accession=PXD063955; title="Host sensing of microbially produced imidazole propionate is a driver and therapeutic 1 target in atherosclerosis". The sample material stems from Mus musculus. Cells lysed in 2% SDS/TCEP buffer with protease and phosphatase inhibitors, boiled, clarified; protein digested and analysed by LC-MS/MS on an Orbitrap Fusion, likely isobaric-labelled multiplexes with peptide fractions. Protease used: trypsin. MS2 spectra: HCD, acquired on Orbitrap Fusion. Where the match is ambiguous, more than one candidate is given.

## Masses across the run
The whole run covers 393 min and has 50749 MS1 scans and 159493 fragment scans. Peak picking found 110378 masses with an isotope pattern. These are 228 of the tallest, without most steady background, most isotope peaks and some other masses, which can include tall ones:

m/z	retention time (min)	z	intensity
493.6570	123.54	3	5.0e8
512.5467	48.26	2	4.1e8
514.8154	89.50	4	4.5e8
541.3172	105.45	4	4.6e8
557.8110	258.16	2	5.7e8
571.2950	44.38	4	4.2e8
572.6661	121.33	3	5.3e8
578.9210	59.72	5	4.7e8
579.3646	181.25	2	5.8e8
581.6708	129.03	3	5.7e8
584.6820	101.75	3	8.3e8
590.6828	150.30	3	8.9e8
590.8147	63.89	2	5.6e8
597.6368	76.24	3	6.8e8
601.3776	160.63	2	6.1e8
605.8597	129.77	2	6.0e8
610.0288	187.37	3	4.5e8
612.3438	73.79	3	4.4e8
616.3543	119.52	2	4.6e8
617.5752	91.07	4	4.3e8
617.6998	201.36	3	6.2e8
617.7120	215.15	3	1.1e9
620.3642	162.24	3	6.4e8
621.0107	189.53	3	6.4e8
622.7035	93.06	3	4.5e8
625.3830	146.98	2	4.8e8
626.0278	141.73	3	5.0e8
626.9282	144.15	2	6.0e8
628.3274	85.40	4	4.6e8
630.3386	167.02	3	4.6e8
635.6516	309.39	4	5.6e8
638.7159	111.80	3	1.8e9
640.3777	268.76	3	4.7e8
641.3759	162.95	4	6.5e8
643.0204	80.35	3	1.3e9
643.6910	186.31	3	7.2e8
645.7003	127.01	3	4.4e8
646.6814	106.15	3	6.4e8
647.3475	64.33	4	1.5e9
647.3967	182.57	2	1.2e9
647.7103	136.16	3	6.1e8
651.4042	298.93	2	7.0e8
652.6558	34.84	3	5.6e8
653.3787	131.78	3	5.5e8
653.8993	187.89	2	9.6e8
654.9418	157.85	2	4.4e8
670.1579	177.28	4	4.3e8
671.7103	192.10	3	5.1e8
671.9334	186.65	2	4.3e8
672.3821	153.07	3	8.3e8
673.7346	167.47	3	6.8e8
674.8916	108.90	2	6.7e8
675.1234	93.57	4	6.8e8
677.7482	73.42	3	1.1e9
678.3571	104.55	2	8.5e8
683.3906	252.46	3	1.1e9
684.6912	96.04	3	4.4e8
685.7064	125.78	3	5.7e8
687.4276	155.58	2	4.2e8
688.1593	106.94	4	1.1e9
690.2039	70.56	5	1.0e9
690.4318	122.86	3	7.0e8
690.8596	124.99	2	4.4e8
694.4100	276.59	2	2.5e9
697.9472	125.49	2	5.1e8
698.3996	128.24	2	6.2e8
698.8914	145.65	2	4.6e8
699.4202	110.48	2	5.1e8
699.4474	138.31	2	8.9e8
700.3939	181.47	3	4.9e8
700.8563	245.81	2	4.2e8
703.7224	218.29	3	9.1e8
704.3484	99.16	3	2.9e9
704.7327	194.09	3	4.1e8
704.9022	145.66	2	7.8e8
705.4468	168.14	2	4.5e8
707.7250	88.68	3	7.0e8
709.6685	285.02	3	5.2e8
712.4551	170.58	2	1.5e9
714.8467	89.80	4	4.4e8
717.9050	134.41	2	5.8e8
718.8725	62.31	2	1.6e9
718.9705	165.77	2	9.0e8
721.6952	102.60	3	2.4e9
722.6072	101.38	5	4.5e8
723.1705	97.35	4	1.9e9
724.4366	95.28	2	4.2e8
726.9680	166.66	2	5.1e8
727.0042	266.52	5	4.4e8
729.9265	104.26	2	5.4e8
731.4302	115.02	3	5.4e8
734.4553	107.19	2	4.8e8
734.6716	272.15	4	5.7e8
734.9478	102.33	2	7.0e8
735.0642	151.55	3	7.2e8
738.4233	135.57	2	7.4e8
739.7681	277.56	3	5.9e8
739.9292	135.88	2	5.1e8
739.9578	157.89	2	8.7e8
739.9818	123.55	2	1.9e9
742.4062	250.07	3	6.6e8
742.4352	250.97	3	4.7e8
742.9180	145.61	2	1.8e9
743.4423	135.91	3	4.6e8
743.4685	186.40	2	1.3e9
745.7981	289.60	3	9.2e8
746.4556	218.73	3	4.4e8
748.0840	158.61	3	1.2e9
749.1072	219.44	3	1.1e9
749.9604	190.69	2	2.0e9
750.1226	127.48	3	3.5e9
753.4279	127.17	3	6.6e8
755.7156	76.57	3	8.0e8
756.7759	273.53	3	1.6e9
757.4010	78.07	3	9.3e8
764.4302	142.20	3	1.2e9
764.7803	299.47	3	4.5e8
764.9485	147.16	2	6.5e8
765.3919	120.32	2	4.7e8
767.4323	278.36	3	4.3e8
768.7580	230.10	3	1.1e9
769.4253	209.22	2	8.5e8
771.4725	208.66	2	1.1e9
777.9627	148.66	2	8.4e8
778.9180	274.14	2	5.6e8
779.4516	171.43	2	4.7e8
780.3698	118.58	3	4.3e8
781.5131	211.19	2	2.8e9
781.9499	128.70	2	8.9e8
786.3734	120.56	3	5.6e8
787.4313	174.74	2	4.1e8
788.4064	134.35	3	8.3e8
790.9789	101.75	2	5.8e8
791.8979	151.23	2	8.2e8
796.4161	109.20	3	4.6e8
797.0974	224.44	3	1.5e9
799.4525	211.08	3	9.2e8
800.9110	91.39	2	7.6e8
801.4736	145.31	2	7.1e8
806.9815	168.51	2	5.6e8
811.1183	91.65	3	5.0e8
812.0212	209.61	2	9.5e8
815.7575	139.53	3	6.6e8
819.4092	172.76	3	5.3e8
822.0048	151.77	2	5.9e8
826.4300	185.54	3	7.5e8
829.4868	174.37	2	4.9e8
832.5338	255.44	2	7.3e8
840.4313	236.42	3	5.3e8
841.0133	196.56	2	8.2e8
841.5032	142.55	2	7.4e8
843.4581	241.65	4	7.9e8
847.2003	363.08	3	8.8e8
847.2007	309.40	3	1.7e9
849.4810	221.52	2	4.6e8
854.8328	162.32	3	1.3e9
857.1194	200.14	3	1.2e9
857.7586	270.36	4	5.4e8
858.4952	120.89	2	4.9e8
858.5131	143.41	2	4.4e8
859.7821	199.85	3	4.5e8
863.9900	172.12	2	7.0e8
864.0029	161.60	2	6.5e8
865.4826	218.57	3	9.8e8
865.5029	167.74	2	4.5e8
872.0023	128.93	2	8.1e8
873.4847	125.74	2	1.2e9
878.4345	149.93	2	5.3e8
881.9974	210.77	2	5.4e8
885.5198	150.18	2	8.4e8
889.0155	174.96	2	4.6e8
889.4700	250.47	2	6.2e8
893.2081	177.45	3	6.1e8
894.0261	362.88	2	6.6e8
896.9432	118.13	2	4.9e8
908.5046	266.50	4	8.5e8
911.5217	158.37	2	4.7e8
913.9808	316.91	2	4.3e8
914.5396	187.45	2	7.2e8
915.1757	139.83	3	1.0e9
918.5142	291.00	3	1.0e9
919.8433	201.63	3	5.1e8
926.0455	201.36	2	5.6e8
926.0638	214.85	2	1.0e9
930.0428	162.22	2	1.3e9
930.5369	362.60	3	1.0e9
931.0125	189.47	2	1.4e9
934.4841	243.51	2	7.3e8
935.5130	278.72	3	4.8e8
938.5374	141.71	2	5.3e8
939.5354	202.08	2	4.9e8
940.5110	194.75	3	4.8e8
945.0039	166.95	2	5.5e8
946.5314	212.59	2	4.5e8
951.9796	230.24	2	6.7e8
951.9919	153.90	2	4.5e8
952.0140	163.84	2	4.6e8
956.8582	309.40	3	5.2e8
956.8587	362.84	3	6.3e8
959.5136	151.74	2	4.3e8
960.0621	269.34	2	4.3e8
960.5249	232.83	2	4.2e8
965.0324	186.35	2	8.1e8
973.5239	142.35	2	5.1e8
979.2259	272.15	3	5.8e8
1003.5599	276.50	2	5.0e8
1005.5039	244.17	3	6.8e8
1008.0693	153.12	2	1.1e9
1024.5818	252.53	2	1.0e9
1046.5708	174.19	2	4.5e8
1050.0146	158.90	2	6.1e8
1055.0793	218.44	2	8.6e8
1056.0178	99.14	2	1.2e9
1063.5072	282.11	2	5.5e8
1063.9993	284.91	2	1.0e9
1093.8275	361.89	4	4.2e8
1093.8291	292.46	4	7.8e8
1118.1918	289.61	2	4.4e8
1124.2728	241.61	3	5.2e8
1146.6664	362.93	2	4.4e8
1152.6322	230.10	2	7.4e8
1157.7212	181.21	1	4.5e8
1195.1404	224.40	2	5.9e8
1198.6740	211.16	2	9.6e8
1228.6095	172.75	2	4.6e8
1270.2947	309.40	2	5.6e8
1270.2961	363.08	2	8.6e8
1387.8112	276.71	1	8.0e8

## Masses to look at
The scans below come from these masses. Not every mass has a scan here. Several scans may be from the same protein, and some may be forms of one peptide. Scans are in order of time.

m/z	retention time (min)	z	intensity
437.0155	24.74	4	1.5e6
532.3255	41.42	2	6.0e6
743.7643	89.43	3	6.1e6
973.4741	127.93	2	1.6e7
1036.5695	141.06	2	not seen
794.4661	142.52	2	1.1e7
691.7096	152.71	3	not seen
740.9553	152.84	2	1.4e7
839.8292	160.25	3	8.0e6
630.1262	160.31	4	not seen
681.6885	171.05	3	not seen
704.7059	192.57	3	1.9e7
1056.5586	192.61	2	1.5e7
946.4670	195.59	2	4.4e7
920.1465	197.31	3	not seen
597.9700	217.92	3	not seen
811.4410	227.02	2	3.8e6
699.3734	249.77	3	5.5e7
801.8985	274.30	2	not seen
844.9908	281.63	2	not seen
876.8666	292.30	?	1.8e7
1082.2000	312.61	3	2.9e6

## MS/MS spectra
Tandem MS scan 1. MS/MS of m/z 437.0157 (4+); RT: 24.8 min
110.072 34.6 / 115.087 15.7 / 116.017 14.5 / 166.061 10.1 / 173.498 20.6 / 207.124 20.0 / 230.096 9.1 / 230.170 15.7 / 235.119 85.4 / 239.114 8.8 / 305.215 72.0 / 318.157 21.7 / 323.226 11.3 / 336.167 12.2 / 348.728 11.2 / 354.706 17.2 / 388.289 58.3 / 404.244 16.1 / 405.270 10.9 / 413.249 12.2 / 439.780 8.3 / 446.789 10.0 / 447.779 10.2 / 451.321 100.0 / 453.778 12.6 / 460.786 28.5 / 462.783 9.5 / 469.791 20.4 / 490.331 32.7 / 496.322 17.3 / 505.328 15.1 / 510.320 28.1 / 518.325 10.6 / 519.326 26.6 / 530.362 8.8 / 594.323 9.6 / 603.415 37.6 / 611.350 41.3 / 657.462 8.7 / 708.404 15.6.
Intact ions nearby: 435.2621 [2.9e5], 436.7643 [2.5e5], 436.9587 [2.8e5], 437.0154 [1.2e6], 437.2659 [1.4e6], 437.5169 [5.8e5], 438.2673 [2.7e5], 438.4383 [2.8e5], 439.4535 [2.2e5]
Peptide: IGK(+304.21)PHTVPC(+57.02)K(+304.21)
Estimated probability: 0.99
Alternatives: -
From: Small ribosomal subunit protein uS5 (Rps2, P25444)
Explained peaks: 110.072 is H immonium | 207.124 is internal PH-CO | 235.119 is internal PH | 239.114 is internal HT | 305.215 is whole tag | 318.157 is internal PHT-H2O | 336.167 is internal PHT | 354.706 is y3++ | 404.244 is y4++ | 451.321 is y1+ | 460.786 is b6-H2O++ | 469.791 is b6++ | 490.331 is internal GK(+304.21) | 510.320 is b7-H2O++ | 519.326 is b7++ | 530.362 is internal K(+304.21)P | 594.323 is y2-NH3+ | 603.415 is b3+ | 611.350 is y2+ | 708.404 is y3+

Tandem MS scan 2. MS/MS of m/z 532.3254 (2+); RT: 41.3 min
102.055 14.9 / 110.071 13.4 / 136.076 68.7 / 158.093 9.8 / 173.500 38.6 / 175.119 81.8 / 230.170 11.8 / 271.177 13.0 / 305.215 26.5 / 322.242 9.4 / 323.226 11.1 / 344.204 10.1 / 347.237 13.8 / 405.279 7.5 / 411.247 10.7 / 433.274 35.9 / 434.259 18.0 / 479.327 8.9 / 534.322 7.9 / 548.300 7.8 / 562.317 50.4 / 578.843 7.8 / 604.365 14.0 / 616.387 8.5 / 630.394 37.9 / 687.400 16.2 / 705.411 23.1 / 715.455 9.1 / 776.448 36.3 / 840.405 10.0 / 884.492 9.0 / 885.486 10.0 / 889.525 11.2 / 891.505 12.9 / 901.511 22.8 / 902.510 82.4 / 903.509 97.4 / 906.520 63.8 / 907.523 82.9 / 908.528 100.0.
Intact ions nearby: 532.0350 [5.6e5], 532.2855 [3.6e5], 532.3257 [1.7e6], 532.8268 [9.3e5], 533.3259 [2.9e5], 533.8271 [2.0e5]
Peptide: (+304.21)-EVATAIR
Estimated probability: 0.95
Alternatives: -
From: Small ribosomal subunit protein uS5 (Rps2, P25444)
Explained peaks: 102.055 is E immonium | 158.093 is y1-NH3+ | 175.119 is y1+ | 271.177 is y2-NH3+ | 305.215 is whole tag | 434.259 is b1+ | 604.365 is b3+ | 630.394 is y6+ | 687.400 is b4-H2O+ | 705.411 is b4+ | 776.448 is b5+ | 889.525 is b6+

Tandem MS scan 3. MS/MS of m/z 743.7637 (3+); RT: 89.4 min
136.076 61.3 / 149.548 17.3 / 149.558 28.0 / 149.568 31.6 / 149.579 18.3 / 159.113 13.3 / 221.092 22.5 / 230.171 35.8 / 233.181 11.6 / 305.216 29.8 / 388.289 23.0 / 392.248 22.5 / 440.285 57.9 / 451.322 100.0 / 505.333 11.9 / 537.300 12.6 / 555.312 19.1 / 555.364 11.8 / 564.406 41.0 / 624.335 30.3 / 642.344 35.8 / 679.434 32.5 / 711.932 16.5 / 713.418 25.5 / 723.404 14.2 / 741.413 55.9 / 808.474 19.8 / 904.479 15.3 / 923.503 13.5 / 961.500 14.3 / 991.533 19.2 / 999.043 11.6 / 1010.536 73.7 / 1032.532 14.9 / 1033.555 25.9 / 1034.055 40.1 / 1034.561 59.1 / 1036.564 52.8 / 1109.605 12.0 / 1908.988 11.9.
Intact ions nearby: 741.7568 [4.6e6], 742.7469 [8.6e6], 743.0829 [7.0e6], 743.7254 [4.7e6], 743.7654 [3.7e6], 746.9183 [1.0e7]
Peptide: (+304.21)-SLIEEDEPEK(+304.21)K(+304.21)
Estimated probability: 0.90
Alternatives: -
From: CCAAT/enhancer-binding protein zeta (Cebpz, P53569)
Explained peaks: 305.216 is whole tag | 392.248 is b1+ | 451.322 is y1+ | 505.333 is b2+ | 555.364 is y4++ | 991.533 is b6+

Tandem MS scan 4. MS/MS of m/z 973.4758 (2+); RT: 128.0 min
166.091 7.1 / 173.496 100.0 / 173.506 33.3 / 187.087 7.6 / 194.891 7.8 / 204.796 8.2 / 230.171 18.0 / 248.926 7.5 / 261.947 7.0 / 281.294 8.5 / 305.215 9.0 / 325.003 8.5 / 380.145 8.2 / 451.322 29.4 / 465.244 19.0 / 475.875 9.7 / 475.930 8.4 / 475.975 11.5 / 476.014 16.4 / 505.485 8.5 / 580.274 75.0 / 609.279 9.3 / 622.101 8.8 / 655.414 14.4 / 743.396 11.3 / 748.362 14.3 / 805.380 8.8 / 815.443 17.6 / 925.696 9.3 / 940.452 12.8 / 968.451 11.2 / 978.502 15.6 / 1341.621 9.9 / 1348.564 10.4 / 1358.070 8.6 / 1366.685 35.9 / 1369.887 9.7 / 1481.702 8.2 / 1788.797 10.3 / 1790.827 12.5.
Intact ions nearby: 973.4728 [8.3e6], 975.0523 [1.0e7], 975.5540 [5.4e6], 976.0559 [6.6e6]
Peptide: (+304.21)-C(+57.02)DPAGYYC(+57.02)GFK(+304.21)
Estimated probability: 0.99
Alternatives: -
From: Proteasome subunit alpha type-6 (Psma6, Q9QUM9)
Explained peaks: 305.215 is whole tag | 451.322 is y1+ | 465.244 is b1+ | 580.274 is b2+ | 655.414 is y3+ | 748.362 is b4+ | 805.380 is b5+ | 815.443 is y4+ | 940.452 is a6+ | 968.451 is b6+ | 978.502 is y5+ | 1348.564 is b9+ | 1366.685 is y9+ | 1481.702 is y10+

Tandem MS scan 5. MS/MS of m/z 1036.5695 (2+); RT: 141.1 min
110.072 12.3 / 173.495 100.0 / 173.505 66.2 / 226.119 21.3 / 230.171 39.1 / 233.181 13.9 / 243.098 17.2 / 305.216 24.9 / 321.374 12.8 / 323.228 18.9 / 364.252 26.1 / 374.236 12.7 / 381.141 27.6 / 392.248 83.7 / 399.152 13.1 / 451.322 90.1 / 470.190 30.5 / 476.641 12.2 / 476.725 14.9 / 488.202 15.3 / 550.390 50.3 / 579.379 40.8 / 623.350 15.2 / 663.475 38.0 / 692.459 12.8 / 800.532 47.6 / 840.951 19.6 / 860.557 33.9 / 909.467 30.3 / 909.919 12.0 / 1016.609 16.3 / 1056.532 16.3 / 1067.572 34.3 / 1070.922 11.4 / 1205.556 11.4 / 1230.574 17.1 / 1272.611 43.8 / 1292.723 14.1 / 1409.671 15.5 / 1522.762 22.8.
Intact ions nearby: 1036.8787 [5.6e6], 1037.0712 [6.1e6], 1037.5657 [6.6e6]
Peptide: (+304.21)-SPYQEFTDHLVK(+304.21)
Estimated probability: 0.99
Alternatives: -
From: Small ribosomal subunit protein uS5 (Rps2, P25444)
Explained peaks: 110.072 is H immonium | 305.216 is whole tag | 364.252 is a1+ | 392.248 is b1+ | 451.322 is y1+ | 550.390 is y2+ | 663.475 is y3+ | 800.532 is y4+ | 840.951 is y11++ | 909.467 is b5+ | 1016.609 is y6+ | 1056.532 is b6+ | 1272.611 is b8+ | 1292.723 is y8+ | 1409.671 is b9+ | 1522.762 is b10+

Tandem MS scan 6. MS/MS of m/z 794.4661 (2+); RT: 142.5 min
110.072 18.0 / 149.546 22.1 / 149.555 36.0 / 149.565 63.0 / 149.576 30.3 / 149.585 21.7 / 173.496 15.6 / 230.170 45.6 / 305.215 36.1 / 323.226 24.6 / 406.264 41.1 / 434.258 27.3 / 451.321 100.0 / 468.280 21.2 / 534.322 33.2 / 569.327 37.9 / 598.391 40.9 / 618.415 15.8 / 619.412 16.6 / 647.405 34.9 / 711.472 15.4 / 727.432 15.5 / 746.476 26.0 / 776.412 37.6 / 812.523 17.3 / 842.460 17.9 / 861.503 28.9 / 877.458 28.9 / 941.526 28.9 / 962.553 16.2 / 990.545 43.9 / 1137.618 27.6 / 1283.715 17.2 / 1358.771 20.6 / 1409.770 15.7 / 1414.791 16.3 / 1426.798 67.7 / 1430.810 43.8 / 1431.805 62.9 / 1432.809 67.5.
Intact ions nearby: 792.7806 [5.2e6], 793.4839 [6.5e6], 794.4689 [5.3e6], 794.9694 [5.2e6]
Peptide: (+304.21)-EQVDTLFK(+304.21)
Estimated probability: 0.99
Alternatives: -
From: CCAAT/enhancer-binding protein zeta (Cebpz, P53569)
Explained peaks: 305.215 is whole tag | 406.264 is a1+ | 434.258 is b1+ | 451.321 is y1+ | 534.322 is a2+ | 569.327 is y7-NH3++ | 598.391 is y2+ | 711.472 is y3+ | 776.412 is b4+ | 812.523 is y4+ | 877.458 is b5+ | 962.553 is a6+ | 990.545 is b6+ | 1137.618 is b7+

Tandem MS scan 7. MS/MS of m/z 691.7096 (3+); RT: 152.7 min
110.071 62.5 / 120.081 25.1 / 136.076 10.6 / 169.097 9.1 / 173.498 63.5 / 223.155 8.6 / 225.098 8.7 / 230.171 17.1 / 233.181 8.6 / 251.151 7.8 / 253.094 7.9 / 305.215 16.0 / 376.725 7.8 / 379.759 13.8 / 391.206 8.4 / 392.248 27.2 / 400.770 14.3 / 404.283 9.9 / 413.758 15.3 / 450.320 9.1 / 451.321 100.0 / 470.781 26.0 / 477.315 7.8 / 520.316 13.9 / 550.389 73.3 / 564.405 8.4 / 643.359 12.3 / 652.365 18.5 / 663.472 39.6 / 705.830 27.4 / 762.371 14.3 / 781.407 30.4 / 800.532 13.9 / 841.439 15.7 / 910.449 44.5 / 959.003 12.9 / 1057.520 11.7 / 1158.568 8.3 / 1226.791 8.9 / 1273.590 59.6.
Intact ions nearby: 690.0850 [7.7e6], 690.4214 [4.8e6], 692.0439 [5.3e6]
Against scan 5, the neutral mass is about 0.98 Da heavier. The peaks in common include scan 5's b1+, y1+, y2+, y3+ and y4+. Shifted by that mass, divided by the ion's charge: that scan's b5+ to 910.449, b6+ to 1057.520, b8+ to 1273.590, y11++ to 841.439.
Peptide: (+304.21)-SPYQ(+0.98)EFTDHLVK(+304.21)
Estimated probability: 0.99
Alternatives: -
From: Small ribosomal subunit protein uS5 (Rps2, P25444)
Explained peaks: 110.071 is H immonium | 120.081 is F immonium | 136.076 is Y immonium | 223.155 is internal HL-CO | 225.098 is internal DH-CO | 251.151 is internal HL | 253.094 is internal DH | 305.215 is whole tag | 392.248 is b1+ | 400.770 is y4++ | 451.321 is y1+ | 550.389 is y2+ | 652.365 is b3+ | 663.472 is y3+ | 705.830 is b9++ | 762.371 is b10++ | 781.407 is b4+ | 800.532 is y4+ | 841.439 is y11++ | 910.449 is b5+ | 1057.520 is b6+ | 1158.568 is b7+ | 1273.590 is b8+

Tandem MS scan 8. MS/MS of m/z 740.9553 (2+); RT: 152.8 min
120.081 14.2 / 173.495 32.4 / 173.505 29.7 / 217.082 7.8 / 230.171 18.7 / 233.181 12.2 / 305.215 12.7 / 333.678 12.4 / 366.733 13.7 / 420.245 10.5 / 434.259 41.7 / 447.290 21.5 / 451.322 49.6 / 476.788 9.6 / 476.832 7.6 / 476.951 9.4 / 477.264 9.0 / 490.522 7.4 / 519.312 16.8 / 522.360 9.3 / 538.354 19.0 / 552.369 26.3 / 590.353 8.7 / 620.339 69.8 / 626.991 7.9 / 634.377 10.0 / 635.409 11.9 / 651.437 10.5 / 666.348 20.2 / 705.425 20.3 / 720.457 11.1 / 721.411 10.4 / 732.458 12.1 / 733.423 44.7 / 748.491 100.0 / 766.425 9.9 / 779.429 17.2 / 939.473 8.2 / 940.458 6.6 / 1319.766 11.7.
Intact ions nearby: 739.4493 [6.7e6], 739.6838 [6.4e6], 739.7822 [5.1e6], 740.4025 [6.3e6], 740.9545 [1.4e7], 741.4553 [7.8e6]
Peptide: (+304.21)-EWIPVTK(+304.21)
Estimated probability: 0.90
Alternatives: -
From: Small ribosomal subunit protein uS5 (Rps2, P25444)
Explained peaks: 305.215 is whole tag | 434.259 is b1+ | 451.322 is y1+ | 552.369 is y2+ | 620.339 is b2+ | 651.437 is y3+ | 705.425 is a3+ | 733.423 is b3+ | 748.491 is y4+

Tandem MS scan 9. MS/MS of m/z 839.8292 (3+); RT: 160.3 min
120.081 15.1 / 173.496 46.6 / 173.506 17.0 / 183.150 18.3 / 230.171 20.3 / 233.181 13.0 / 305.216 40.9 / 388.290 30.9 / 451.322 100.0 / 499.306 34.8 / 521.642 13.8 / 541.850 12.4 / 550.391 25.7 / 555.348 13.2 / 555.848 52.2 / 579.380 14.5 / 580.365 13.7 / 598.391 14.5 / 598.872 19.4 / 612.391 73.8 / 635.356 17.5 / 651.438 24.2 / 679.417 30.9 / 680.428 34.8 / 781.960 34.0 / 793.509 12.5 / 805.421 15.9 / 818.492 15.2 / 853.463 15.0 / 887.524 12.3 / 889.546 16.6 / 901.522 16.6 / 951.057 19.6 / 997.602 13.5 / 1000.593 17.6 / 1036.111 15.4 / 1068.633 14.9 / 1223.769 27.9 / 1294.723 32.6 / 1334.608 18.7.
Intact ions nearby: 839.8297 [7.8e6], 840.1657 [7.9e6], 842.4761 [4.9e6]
Peptide: (+304.21)-K(+304.21)MELLPETSSLTQK(+304.21)
Estimated probability: 0.99
Alternatives: -
From: Cilia- and flagella-associated protein 36 (Cfap36, Q8C6E0)
Explained peaks: 305.216 is whole tag | 451.322 is y1+ | 499.306 is b3++ | 555.848 is b4++ | 579.380 is y2+ | 612.391 is b5++ | 680.428 is y3+ | 793.509 is y4+ | 997.602 is b3+ | 1068.633 is y7+ | 1223.769 is b5+ | 1294.723 is y9+

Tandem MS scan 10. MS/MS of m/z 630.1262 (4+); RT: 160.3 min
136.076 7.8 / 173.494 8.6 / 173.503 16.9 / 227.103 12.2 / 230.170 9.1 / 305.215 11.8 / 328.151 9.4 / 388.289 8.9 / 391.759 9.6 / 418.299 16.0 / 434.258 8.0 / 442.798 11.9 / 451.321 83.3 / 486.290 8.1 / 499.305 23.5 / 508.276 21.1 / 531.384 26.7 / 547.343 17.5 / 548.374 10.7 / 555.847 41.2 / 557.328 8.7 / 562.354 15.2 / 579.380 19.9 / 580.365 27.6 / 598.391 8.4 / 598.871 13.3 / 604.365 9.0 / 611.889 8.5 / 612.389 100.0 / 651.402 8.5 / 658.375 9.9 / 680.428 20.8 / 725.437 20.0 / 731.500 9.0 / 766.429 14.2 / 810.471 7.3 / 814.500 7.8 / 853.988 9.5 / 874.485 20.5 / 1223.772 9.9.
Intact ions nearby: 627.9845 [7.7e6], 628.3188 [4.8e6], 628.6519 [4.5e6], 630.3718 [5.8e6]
The same neutral mass as scan 9, in a different charge state and at about the same time. The peaks in common include that scan's b3++, b4++, b5+, b5++, y1+, y2+ and y3+.
Peptide: (+304.21)-K(+304.21)MELLPETSSLTQK(+304.21)
Estimated probability: 0.99
Alternatives: -
From: Cilia- and flagella-associated protein 36 (Cfap36, Q8C6E0)
Explained peaks: 227.103 is internal PE | 305.215 is whole tag | 328.151 is internal PET | 451.321 is y1+ | 499.305 is b3++ | 555.847 is b4++ | 562.354 is y2-NH3+ | 579.380 is y2+ | 612.389 is b5++ | 680.428 is y3+ | 725.437 is b7++ | 810.471 is b9-H2O++ | 853.988 is b10-H2O++ | 1223.772 is b5+

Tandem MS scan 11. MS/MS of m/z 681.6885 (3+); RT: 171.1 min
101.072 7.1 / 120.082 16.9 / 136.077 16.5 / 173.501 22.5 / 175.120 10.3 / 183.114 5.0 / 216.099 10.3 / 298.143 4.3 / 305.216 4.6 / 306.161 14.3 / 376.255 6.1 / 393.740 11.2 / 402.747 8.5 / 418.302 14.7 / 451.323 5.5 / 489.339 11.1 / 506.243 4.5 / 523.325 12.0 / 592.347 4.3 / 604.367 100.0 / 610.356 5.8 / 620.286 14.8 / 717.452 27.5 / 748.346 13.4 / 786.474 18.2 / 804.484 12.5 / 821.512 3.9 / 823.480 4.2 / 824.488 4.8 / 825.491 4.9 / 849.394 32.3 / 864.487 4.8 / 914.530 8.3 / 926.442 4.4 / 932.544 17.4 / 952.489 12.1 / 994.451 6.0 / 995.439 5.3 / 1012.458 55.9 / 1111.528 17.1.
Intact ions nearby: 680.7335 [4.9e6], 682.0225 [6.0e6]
Peptide: (+304.21)-IADISQVYTQNAEMR
Estimated probability: 0.99
Alternatives: -
From: Proteasome subunit alpha type-6 (Psma6, Q9QUM9)
Explained peaks: 101.072 is Q immonium | 136.077 is Y immonium | 175.120 is y1+ | 216.099 is internal SQ | 305.216 is whole tag | 306.161 is y2+ | 418.302 is b1+ | 489.339 is b2+ | 506.243 is y4+ | 604.367 is b3+ | 620.286 is y5+ | 717.452 is b4+ | 748.346 is y6+ | 786.474 is b5-H2O+ | 804.484 is b5+ | 849.394 is y7+ | 914.530 is b6-H2O+ | 932.544 is b6+ | 994.451 is y8-H2O+ | 995.439 is y8-NH3+ | 1012.458 is y8+ | 1111.528 is y9+

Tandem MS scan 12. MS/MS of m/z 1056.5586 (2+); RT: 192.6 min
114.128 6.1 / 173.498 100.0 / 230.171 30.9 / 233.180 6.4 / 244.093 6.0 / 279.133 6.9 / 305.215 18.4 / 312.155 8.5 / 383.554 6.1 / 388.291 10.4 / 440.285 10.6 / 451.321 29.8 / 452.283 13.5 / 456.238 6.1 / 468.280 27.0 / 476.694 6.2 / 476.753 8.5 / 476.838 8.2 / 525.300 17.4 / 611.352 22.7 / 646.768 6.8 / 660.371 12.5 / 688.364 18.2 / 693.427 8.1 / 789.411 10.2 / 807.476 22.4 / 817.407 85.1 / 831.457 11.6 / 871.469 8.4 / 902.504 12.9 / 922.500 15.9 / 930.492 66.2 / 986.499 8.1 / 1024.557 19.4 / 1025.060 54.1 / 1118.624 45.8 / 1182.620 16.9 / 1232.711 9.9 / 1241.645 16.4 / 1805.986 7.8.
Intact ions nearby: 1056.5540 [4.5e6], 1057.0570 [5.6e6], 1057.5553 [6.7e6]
Peptide: (+304.21)-YGYEIPVDM(+15.99)LC(+57.02)K(+304.21)
Estimated probability: 0.99
Alternatives: -
From: Proteasome subunit alpha type-6 (Psma6, Q9QUM9)
Explained peaks: 305.215 is whole tag | 312.155 is internal PVD | 440.285 is a1+ | 451.321 is y1+ | 468.280 is b1+ | 525.300 is b2+ | 611.352 is y2+ | 660.371 is a3+ | 688.364 is b3+ | 789.411 is a4+ | 807.476 is y4-CH4SO+ | 817.407 is b4+ | 871.469 is y4+ | 922.500 is y5-CH4SO+ | 930.492 is b5+ | 986.499 is y5+ | 1024.557 is precursor-CH4SO++ | 1118.624 is y7-CH4SO+ | 1182.620 is y7+ | 1241.645 is b8+

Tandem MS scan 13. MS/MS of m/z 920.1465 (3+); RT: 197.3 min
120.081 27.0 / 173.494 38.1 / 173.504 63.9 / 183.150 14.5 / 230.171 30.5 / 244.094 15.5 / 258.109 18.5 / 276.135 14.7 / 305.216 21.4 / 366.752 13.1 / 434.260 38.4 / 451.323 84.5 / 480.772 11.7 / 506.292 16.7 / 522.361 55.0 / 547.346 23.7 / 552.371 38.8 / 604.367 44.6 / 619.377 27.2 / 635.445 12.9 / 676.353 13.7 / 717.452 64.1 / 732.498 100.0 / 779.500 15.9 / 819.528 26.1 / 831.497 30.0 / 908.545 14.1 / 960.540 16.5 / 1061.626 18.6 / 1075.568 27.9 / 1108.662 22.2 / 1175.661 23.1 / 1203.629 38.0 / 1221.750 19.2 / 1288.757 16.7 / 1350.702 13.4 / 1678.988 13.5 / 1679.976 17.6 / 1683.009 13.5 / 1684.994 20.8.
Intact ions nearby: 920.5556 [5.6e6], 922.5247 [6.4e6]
Peptide: (+304.21)-EIGINEDQFQEAC(+57.02)TSPLAK(+304.21)
Estimated probability: 0.99
Alternatives: -
From: Cilia- and flagella-associated protein 36 (Cfap36, Q8C6E0)
Explained peaks: 120.081 is F immonium | 244.094 is internal NE | 258.109 is internal QE | 276.135 is internal QF | 305.216 is whole tag | 366.752 is y4++ | 434.260 is b1+ | 451.323 is y1+ | 522.361 is y2+ | 547.346 is b2+ | 604.367 is b3+ | 635.445 is y3+ | 717.452 is b4+ | 732.498 is y4+ | 819.528 is y5+ | 831.497 is b5+ | 960.540 is b6+ | 1075.568 is b7+ | 1203.629 is b8+ | 1350.702 is b9+

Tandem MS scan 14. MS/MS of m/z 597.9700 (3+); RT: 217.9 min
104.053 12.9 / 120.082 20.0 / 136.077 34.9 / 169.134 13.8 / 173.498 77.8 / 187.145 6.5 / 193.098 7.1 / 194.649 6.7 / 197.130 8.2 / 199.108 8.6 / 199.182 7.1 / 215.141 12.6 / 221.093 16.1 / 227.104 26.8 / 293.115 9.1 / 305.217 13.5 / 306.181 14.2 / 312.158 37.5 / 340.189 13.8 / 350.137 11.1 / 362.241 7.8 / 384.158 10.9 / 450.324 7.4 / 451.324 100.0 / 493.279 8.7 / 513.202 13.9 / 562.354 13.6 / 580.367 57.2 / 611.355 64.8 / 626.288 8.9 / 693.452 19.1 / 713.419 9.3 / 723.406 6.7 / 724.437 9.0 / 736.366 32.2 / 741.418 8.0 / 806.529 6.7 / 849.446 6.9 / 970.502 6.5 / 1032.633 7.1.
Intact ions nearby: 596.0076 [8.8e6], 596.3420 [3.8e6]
Peptide: YGYEIPVDMLC(+57.02)K(+304.21)
Estimated probability: 0.99
Alternatives: -
From: Proteasome subunit alpha type-6 (Psma6, Q9QUM9)
Explained peaks: 104.053 is M immonium | 136.077 is Y immonium | 193.098 is a2+ | 221.093 is b2+ | 305.217 is whole tag | 306.181 is y2++ | 312.158 is internal PVD | 340.189 is internal EIP | 350.137 is internal GYE | 384.158 is b3+ | 451.324 is y1+ | 513.202 is b4+ | 611.355 is y2+ | 626.288 is b5+ | 724.437 is y3+ | 970.502 is y5+

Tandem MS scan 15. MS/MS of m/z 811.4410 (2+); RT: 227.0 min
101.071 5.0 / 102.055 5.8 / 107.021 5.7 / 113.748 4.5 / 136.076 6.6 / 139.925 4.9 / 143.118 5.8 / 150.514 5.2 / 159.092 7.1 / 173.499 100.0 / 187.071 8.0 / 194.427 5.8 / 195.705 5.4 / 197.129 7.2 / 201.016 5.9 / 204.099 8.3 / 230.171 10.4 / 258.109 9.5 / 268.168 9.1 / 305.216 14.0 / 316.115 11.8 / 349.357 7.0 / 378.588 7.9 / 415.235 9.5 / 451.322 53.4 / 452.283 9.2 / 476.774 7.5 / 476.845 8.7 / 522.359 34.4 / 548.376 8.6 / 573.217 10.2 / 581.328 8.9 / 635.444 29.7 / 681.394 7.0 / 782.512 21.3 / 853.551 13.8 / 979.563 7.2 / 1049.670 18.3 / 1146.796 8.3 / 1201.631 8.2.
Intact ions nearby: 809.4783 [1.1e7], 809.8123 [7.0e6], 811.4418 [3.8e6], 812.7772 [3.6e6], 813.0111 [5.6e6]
Peptide: (+42.01)-SADQEPVAFLAK(+304.21)
Estimated probability: 0.99
Alternatives: -
From: CCAAT/enhancer-binding protein zeta (Cebpz, P53569)
Explained peaks: 101.071 is Q immonium | 102.055 is a1+ | 268.168 is internal PVA | 305.216 is whole tag | 316.115 is b3+ | 415.235 is internal PVAF | 451.322 is y1+ | 522.359 is y2+ | 573.217 is b5+ | 635.444 is y3+ | 782.512 is y4+ | 853.551 is y5+ | 1049.670 is y7+

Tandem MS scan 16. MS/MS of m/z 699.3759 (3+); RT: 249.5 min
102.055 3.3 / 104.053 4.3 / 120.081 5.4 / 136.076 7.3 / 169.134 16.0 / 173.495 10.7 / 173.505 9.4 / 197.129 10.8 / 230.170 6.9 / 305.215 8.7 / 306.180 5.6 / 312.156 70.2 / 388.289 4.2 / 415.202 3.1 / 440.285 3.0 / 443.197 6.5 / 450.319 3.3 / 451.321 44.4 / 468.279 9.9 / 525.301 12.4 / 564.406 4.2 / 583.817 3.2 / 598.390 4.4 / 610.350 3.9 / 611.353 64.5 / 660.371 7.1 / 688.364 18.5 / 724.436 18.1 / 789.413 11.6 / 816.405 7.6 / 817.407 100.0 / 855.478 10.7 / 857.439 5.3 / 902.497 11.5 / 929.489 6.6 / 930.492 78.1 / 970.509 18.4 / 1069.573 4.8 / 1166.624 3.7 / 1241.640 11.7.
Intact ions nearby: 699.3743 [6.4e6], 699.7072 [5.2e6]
Relative to scan 14, this peptide measures about 304.22 Da heavier. Recurring here: scan 14's y1+, y2+, y2++, y3+ and y5+. Moved by the same mass: that scan's b2+ to 525.301, b3+ to 688.364, b4+ to 817.407, b5+ to 930.492.
Peptide: (+304.21)-YGYEIPVDMLC(+57.02)K(+304.21)
Estimated probability: 0.99
Alternatives: -
From: Proteasome subunit alpha type-6 (Psma6, Q9QUM9)
Explained peaks: 102.055 is E immonium | 104.053 is M immonium | 136.076 is Y immonium | 169.134 is internal PV-CO | 197.129 is internal PV | 305.215 is whole tag | 306.180 is y2++ | 312.156 is internal PVD | 440.285 is a1+ | 443.197 is internal PVDM | 451.321 is y1+ | 468.279 is b1+ | 525.301 is b2+ | 583.817 is y7++ | 611.353 is y2+ | 660.371 is a3+ | 688.364 is b3+ | 724.436 is y3+ | 789.413 is a4+ | 817.407 is b4+ | 855.478 is y4+ | 902.497 is a5+ | 930.492 is b5+ | 970.509 is y5+ | 1069.573 is y6+ | 1166.624 is y7+ | 1241.640 is b8+

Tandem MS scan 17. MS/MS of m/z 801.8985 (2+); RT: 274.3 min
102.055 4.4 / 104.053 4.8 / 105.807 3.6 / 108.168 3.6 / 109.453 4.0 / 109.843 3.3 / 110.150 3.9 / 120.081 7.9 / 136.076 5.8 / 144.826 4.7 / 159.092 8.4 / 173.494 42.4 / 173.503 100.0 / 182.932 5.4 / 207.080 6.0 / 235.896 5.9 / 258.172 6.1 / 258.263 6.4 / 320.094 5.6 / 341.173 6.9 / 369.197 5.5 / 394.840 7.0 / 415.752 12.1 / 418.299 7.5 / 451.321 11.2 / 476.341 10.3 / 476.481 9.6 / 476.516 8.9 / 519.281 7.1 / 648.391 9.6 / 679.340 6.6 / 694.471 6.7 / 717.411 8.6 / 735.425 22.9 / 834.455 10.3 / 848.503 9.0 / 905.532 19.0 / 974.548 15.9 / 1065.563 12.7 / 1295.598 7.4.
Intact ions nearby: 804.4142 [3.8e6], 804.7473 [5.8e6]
Peptide: (+304.21)-ITESIGC(+57.02)VMTGM
Estimated probability: 0.99
Alternatives: -
From: Proteasome subunit alpha type-6 (Psma6, Q9QUM9)
Explained peaks: 102.055 is E immonium | 104.053 is M immonium | 207.080 is y2+ | 418.299 is b1+ | 648.391 is b3+ | 717.411 is b4-H2O+ | 735.425 is b4+ | 848.503 is b5+ | 905.532 is b6+ | 1065.563 is b7+

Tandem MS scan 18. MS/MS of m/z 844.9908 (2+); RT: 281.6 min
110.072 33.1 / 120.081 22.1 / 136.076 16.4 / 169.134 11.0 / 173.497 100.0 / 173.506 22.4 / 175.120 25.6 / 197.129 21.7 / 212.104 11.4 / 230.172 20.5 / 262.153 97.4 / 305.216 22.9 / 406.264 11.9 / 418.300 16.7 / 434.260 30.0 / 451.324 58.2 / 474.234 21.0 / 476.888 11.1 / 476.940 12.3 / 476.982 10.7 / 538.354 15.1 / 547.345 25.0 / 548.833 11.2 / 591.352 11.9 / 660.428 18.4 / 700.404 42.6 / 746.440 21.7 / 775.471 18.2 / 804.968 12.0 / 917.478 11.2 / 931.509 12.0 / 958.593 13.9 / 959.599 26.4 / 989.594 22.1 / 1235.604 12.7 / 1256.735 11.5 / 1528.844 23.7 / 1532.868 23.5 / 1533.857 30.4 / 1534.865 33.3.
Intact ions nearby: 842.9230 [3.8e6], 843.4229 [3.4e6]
Peptide: (+304.21)-ELLITDLLPDSR
Estimated probability: 0.99
Alternatives: -
From: CCAAT/enhancer-binding protein zeta (Cebpz, P53569)
Explained peaks: 175.120 is y1+ | 262.153 is y2+ | 305.216 is whole tag | 406.264 is a1+ | 434.260 is b1+ | 474.234 is y4+ | 547.345 is b2+ | 660.428 is b3+ | 700.404 is y6+ | 989.594 is b6+

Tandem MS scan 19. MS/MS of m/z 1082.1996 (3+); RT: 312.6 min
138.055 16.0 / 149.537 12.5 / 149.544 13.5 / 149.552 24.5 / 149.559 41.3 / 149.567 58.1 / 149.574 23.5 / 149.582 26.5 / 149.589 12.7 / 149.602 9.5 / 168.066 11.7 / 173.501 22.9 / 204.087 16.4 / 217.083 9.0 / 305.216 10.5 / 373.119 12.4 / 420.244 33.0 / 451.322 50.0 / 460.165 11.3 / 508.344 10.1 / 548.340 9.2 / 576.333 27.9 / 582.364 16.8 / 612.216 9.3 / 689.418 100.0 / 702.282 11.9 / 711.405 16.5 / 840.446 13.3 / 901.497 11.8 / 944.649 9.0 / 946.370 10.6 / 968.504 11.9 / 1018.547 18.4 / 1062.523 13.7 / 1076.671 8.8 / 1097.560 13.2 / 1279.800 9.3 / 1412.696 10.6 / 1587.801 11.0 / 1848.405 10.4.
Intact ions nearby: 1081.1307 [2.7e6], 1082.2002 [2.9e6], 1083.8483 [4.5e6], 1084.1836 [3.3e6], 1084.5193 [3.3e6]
Peptide: (+304.21)-N(+0.98)GVLPDC(+57.02)LTDGADVVSDLEQEEMK(+304.21) selected as M+1
Estimated probability: 0.90
Alternatives: -
From: Cilia- and flagella-associated protein 36 (Cfap36, Q8C6E0)
Explained peaks: 217.083 is internal TD | 305.216 is whole tag | 373.119 is internal PDC(+57.02) | 420.244 is b1+ | 451.322 is y1+ | 548.340 is a3+ | 576.333 is b3+ | 582.364 is y2+ | 689.418 is b4+ | 702.282 is internal PDC(+57.02)LTD | 711.405 is y3+ | 840.446 is y4+ | 901.497 is b6+ | 968.504 is y5+ | 1097.560 is y6+ | 1412.696 is y9+

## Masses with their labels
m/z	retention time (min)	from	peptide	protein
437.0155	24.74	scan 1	IGK(+304.21)PHTVPC(+57.02)K(+304.21)	Rps2
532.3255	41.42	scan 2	(+304.21)-EVATAIR	Rps2
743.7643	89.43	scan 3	(+304.21)-SLIEEDEPEK(+304.21)K(+304.21)	Cebpz
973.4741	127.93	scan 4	(+304.21)-C(+57.02)DPAGYYC(+57.02)GFK(+304.21)	Psma6
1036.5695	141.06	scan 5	(+304.21)-SPYQEFTDHLVK(+304.21)	Rps2
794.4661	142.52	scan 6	(+304.21)-EQVDTLFK(+304.21)	Cebpz
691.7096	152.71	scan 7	(+304.21)-SPYQ(+0.98)EFTDHLVK(+304.21)	Rps2
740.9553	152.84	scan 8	(+304.21)-EWIPVTK(+304.21)	Rps2
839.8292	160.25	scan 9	(+304.21)-K(+304.21)MELLPETSSLTQK(+304.21)	Cfap36
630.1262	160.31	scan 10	(+304.21)-K(+304.21)MELLPETSSLTQK(+304.21)	Cfap36
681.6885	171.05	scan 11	(+304.21)-IADISQVYTQNAEMR	Psma6
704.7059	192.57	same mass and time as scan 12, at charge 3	(+304.21)-YGYEIPVDM(+15.99)LC(+57.02)K(+304.21)	Psma6
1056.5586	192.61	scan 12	(+304.21)-YGYEIPVDM(+15.99)LC(+57.02)K(+304.21)	Psma6
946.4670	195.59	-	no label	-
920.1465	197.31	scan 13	(+304.21)-EIGINEDQFQEAC(+57.02)TSPLAK(+304.21)	Cfap36
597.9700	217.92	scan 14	YGYEIPVDMLC(+57.02)K(+304.21)	Psma6
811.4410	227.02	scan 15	(+42.01)-SADQEPVAFLAK(+304.21)	Cebpz
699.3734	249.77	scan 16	(+304.21)-YGYEIPVDMLC(+57.02)K(+304.21)	Psma6
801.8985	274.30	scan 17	(+304.21)-ITESIGC(+57.02)VMTGM	Psma6
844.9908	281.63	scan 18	(+304.21)-ELLITDLLPDSR	Cebpz
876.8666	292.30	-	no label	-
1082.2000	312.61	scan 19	(+304.21)-N(+0.98)GVLPDC(+57.02)LTDGADVVSDLEQEEMK(+304.21) selected as M+1	Cfap36

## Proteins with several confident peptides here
- Scans 1, 2, 5, 7 and 8: 4 peptides of Small ribosomal subunit protein uS5 (Rps2, P25444). These scans cover residues 59-65, 146-152, 174-183 and 264-275 of its 293 residues.
- Scans 3, 6, 15 and 18: 4 peptides of CCAAT/enhancer-binding protein zeta (Cebpz, P53569). These scans cover residues 2-13, 99-109, 291-302 and 506-513 of its 1052 residues.
- Scans 4, 11, 12, 14, 16 and 17: 4 peptides of Proteasome subunit alpha type-6 (Psma6, Q9QUM9). These scans cover residues 72-83, 105-116, 118-132 and 154-164 of its 246 residues.
- Scans 9, 10, 13 and 19: 3 peptides of Cilia- and flagella-associated protein 36 (Cfap36, Q8C6E0). These scans cover residues 71-89, 132-155 and 230-243 of its 343 residues.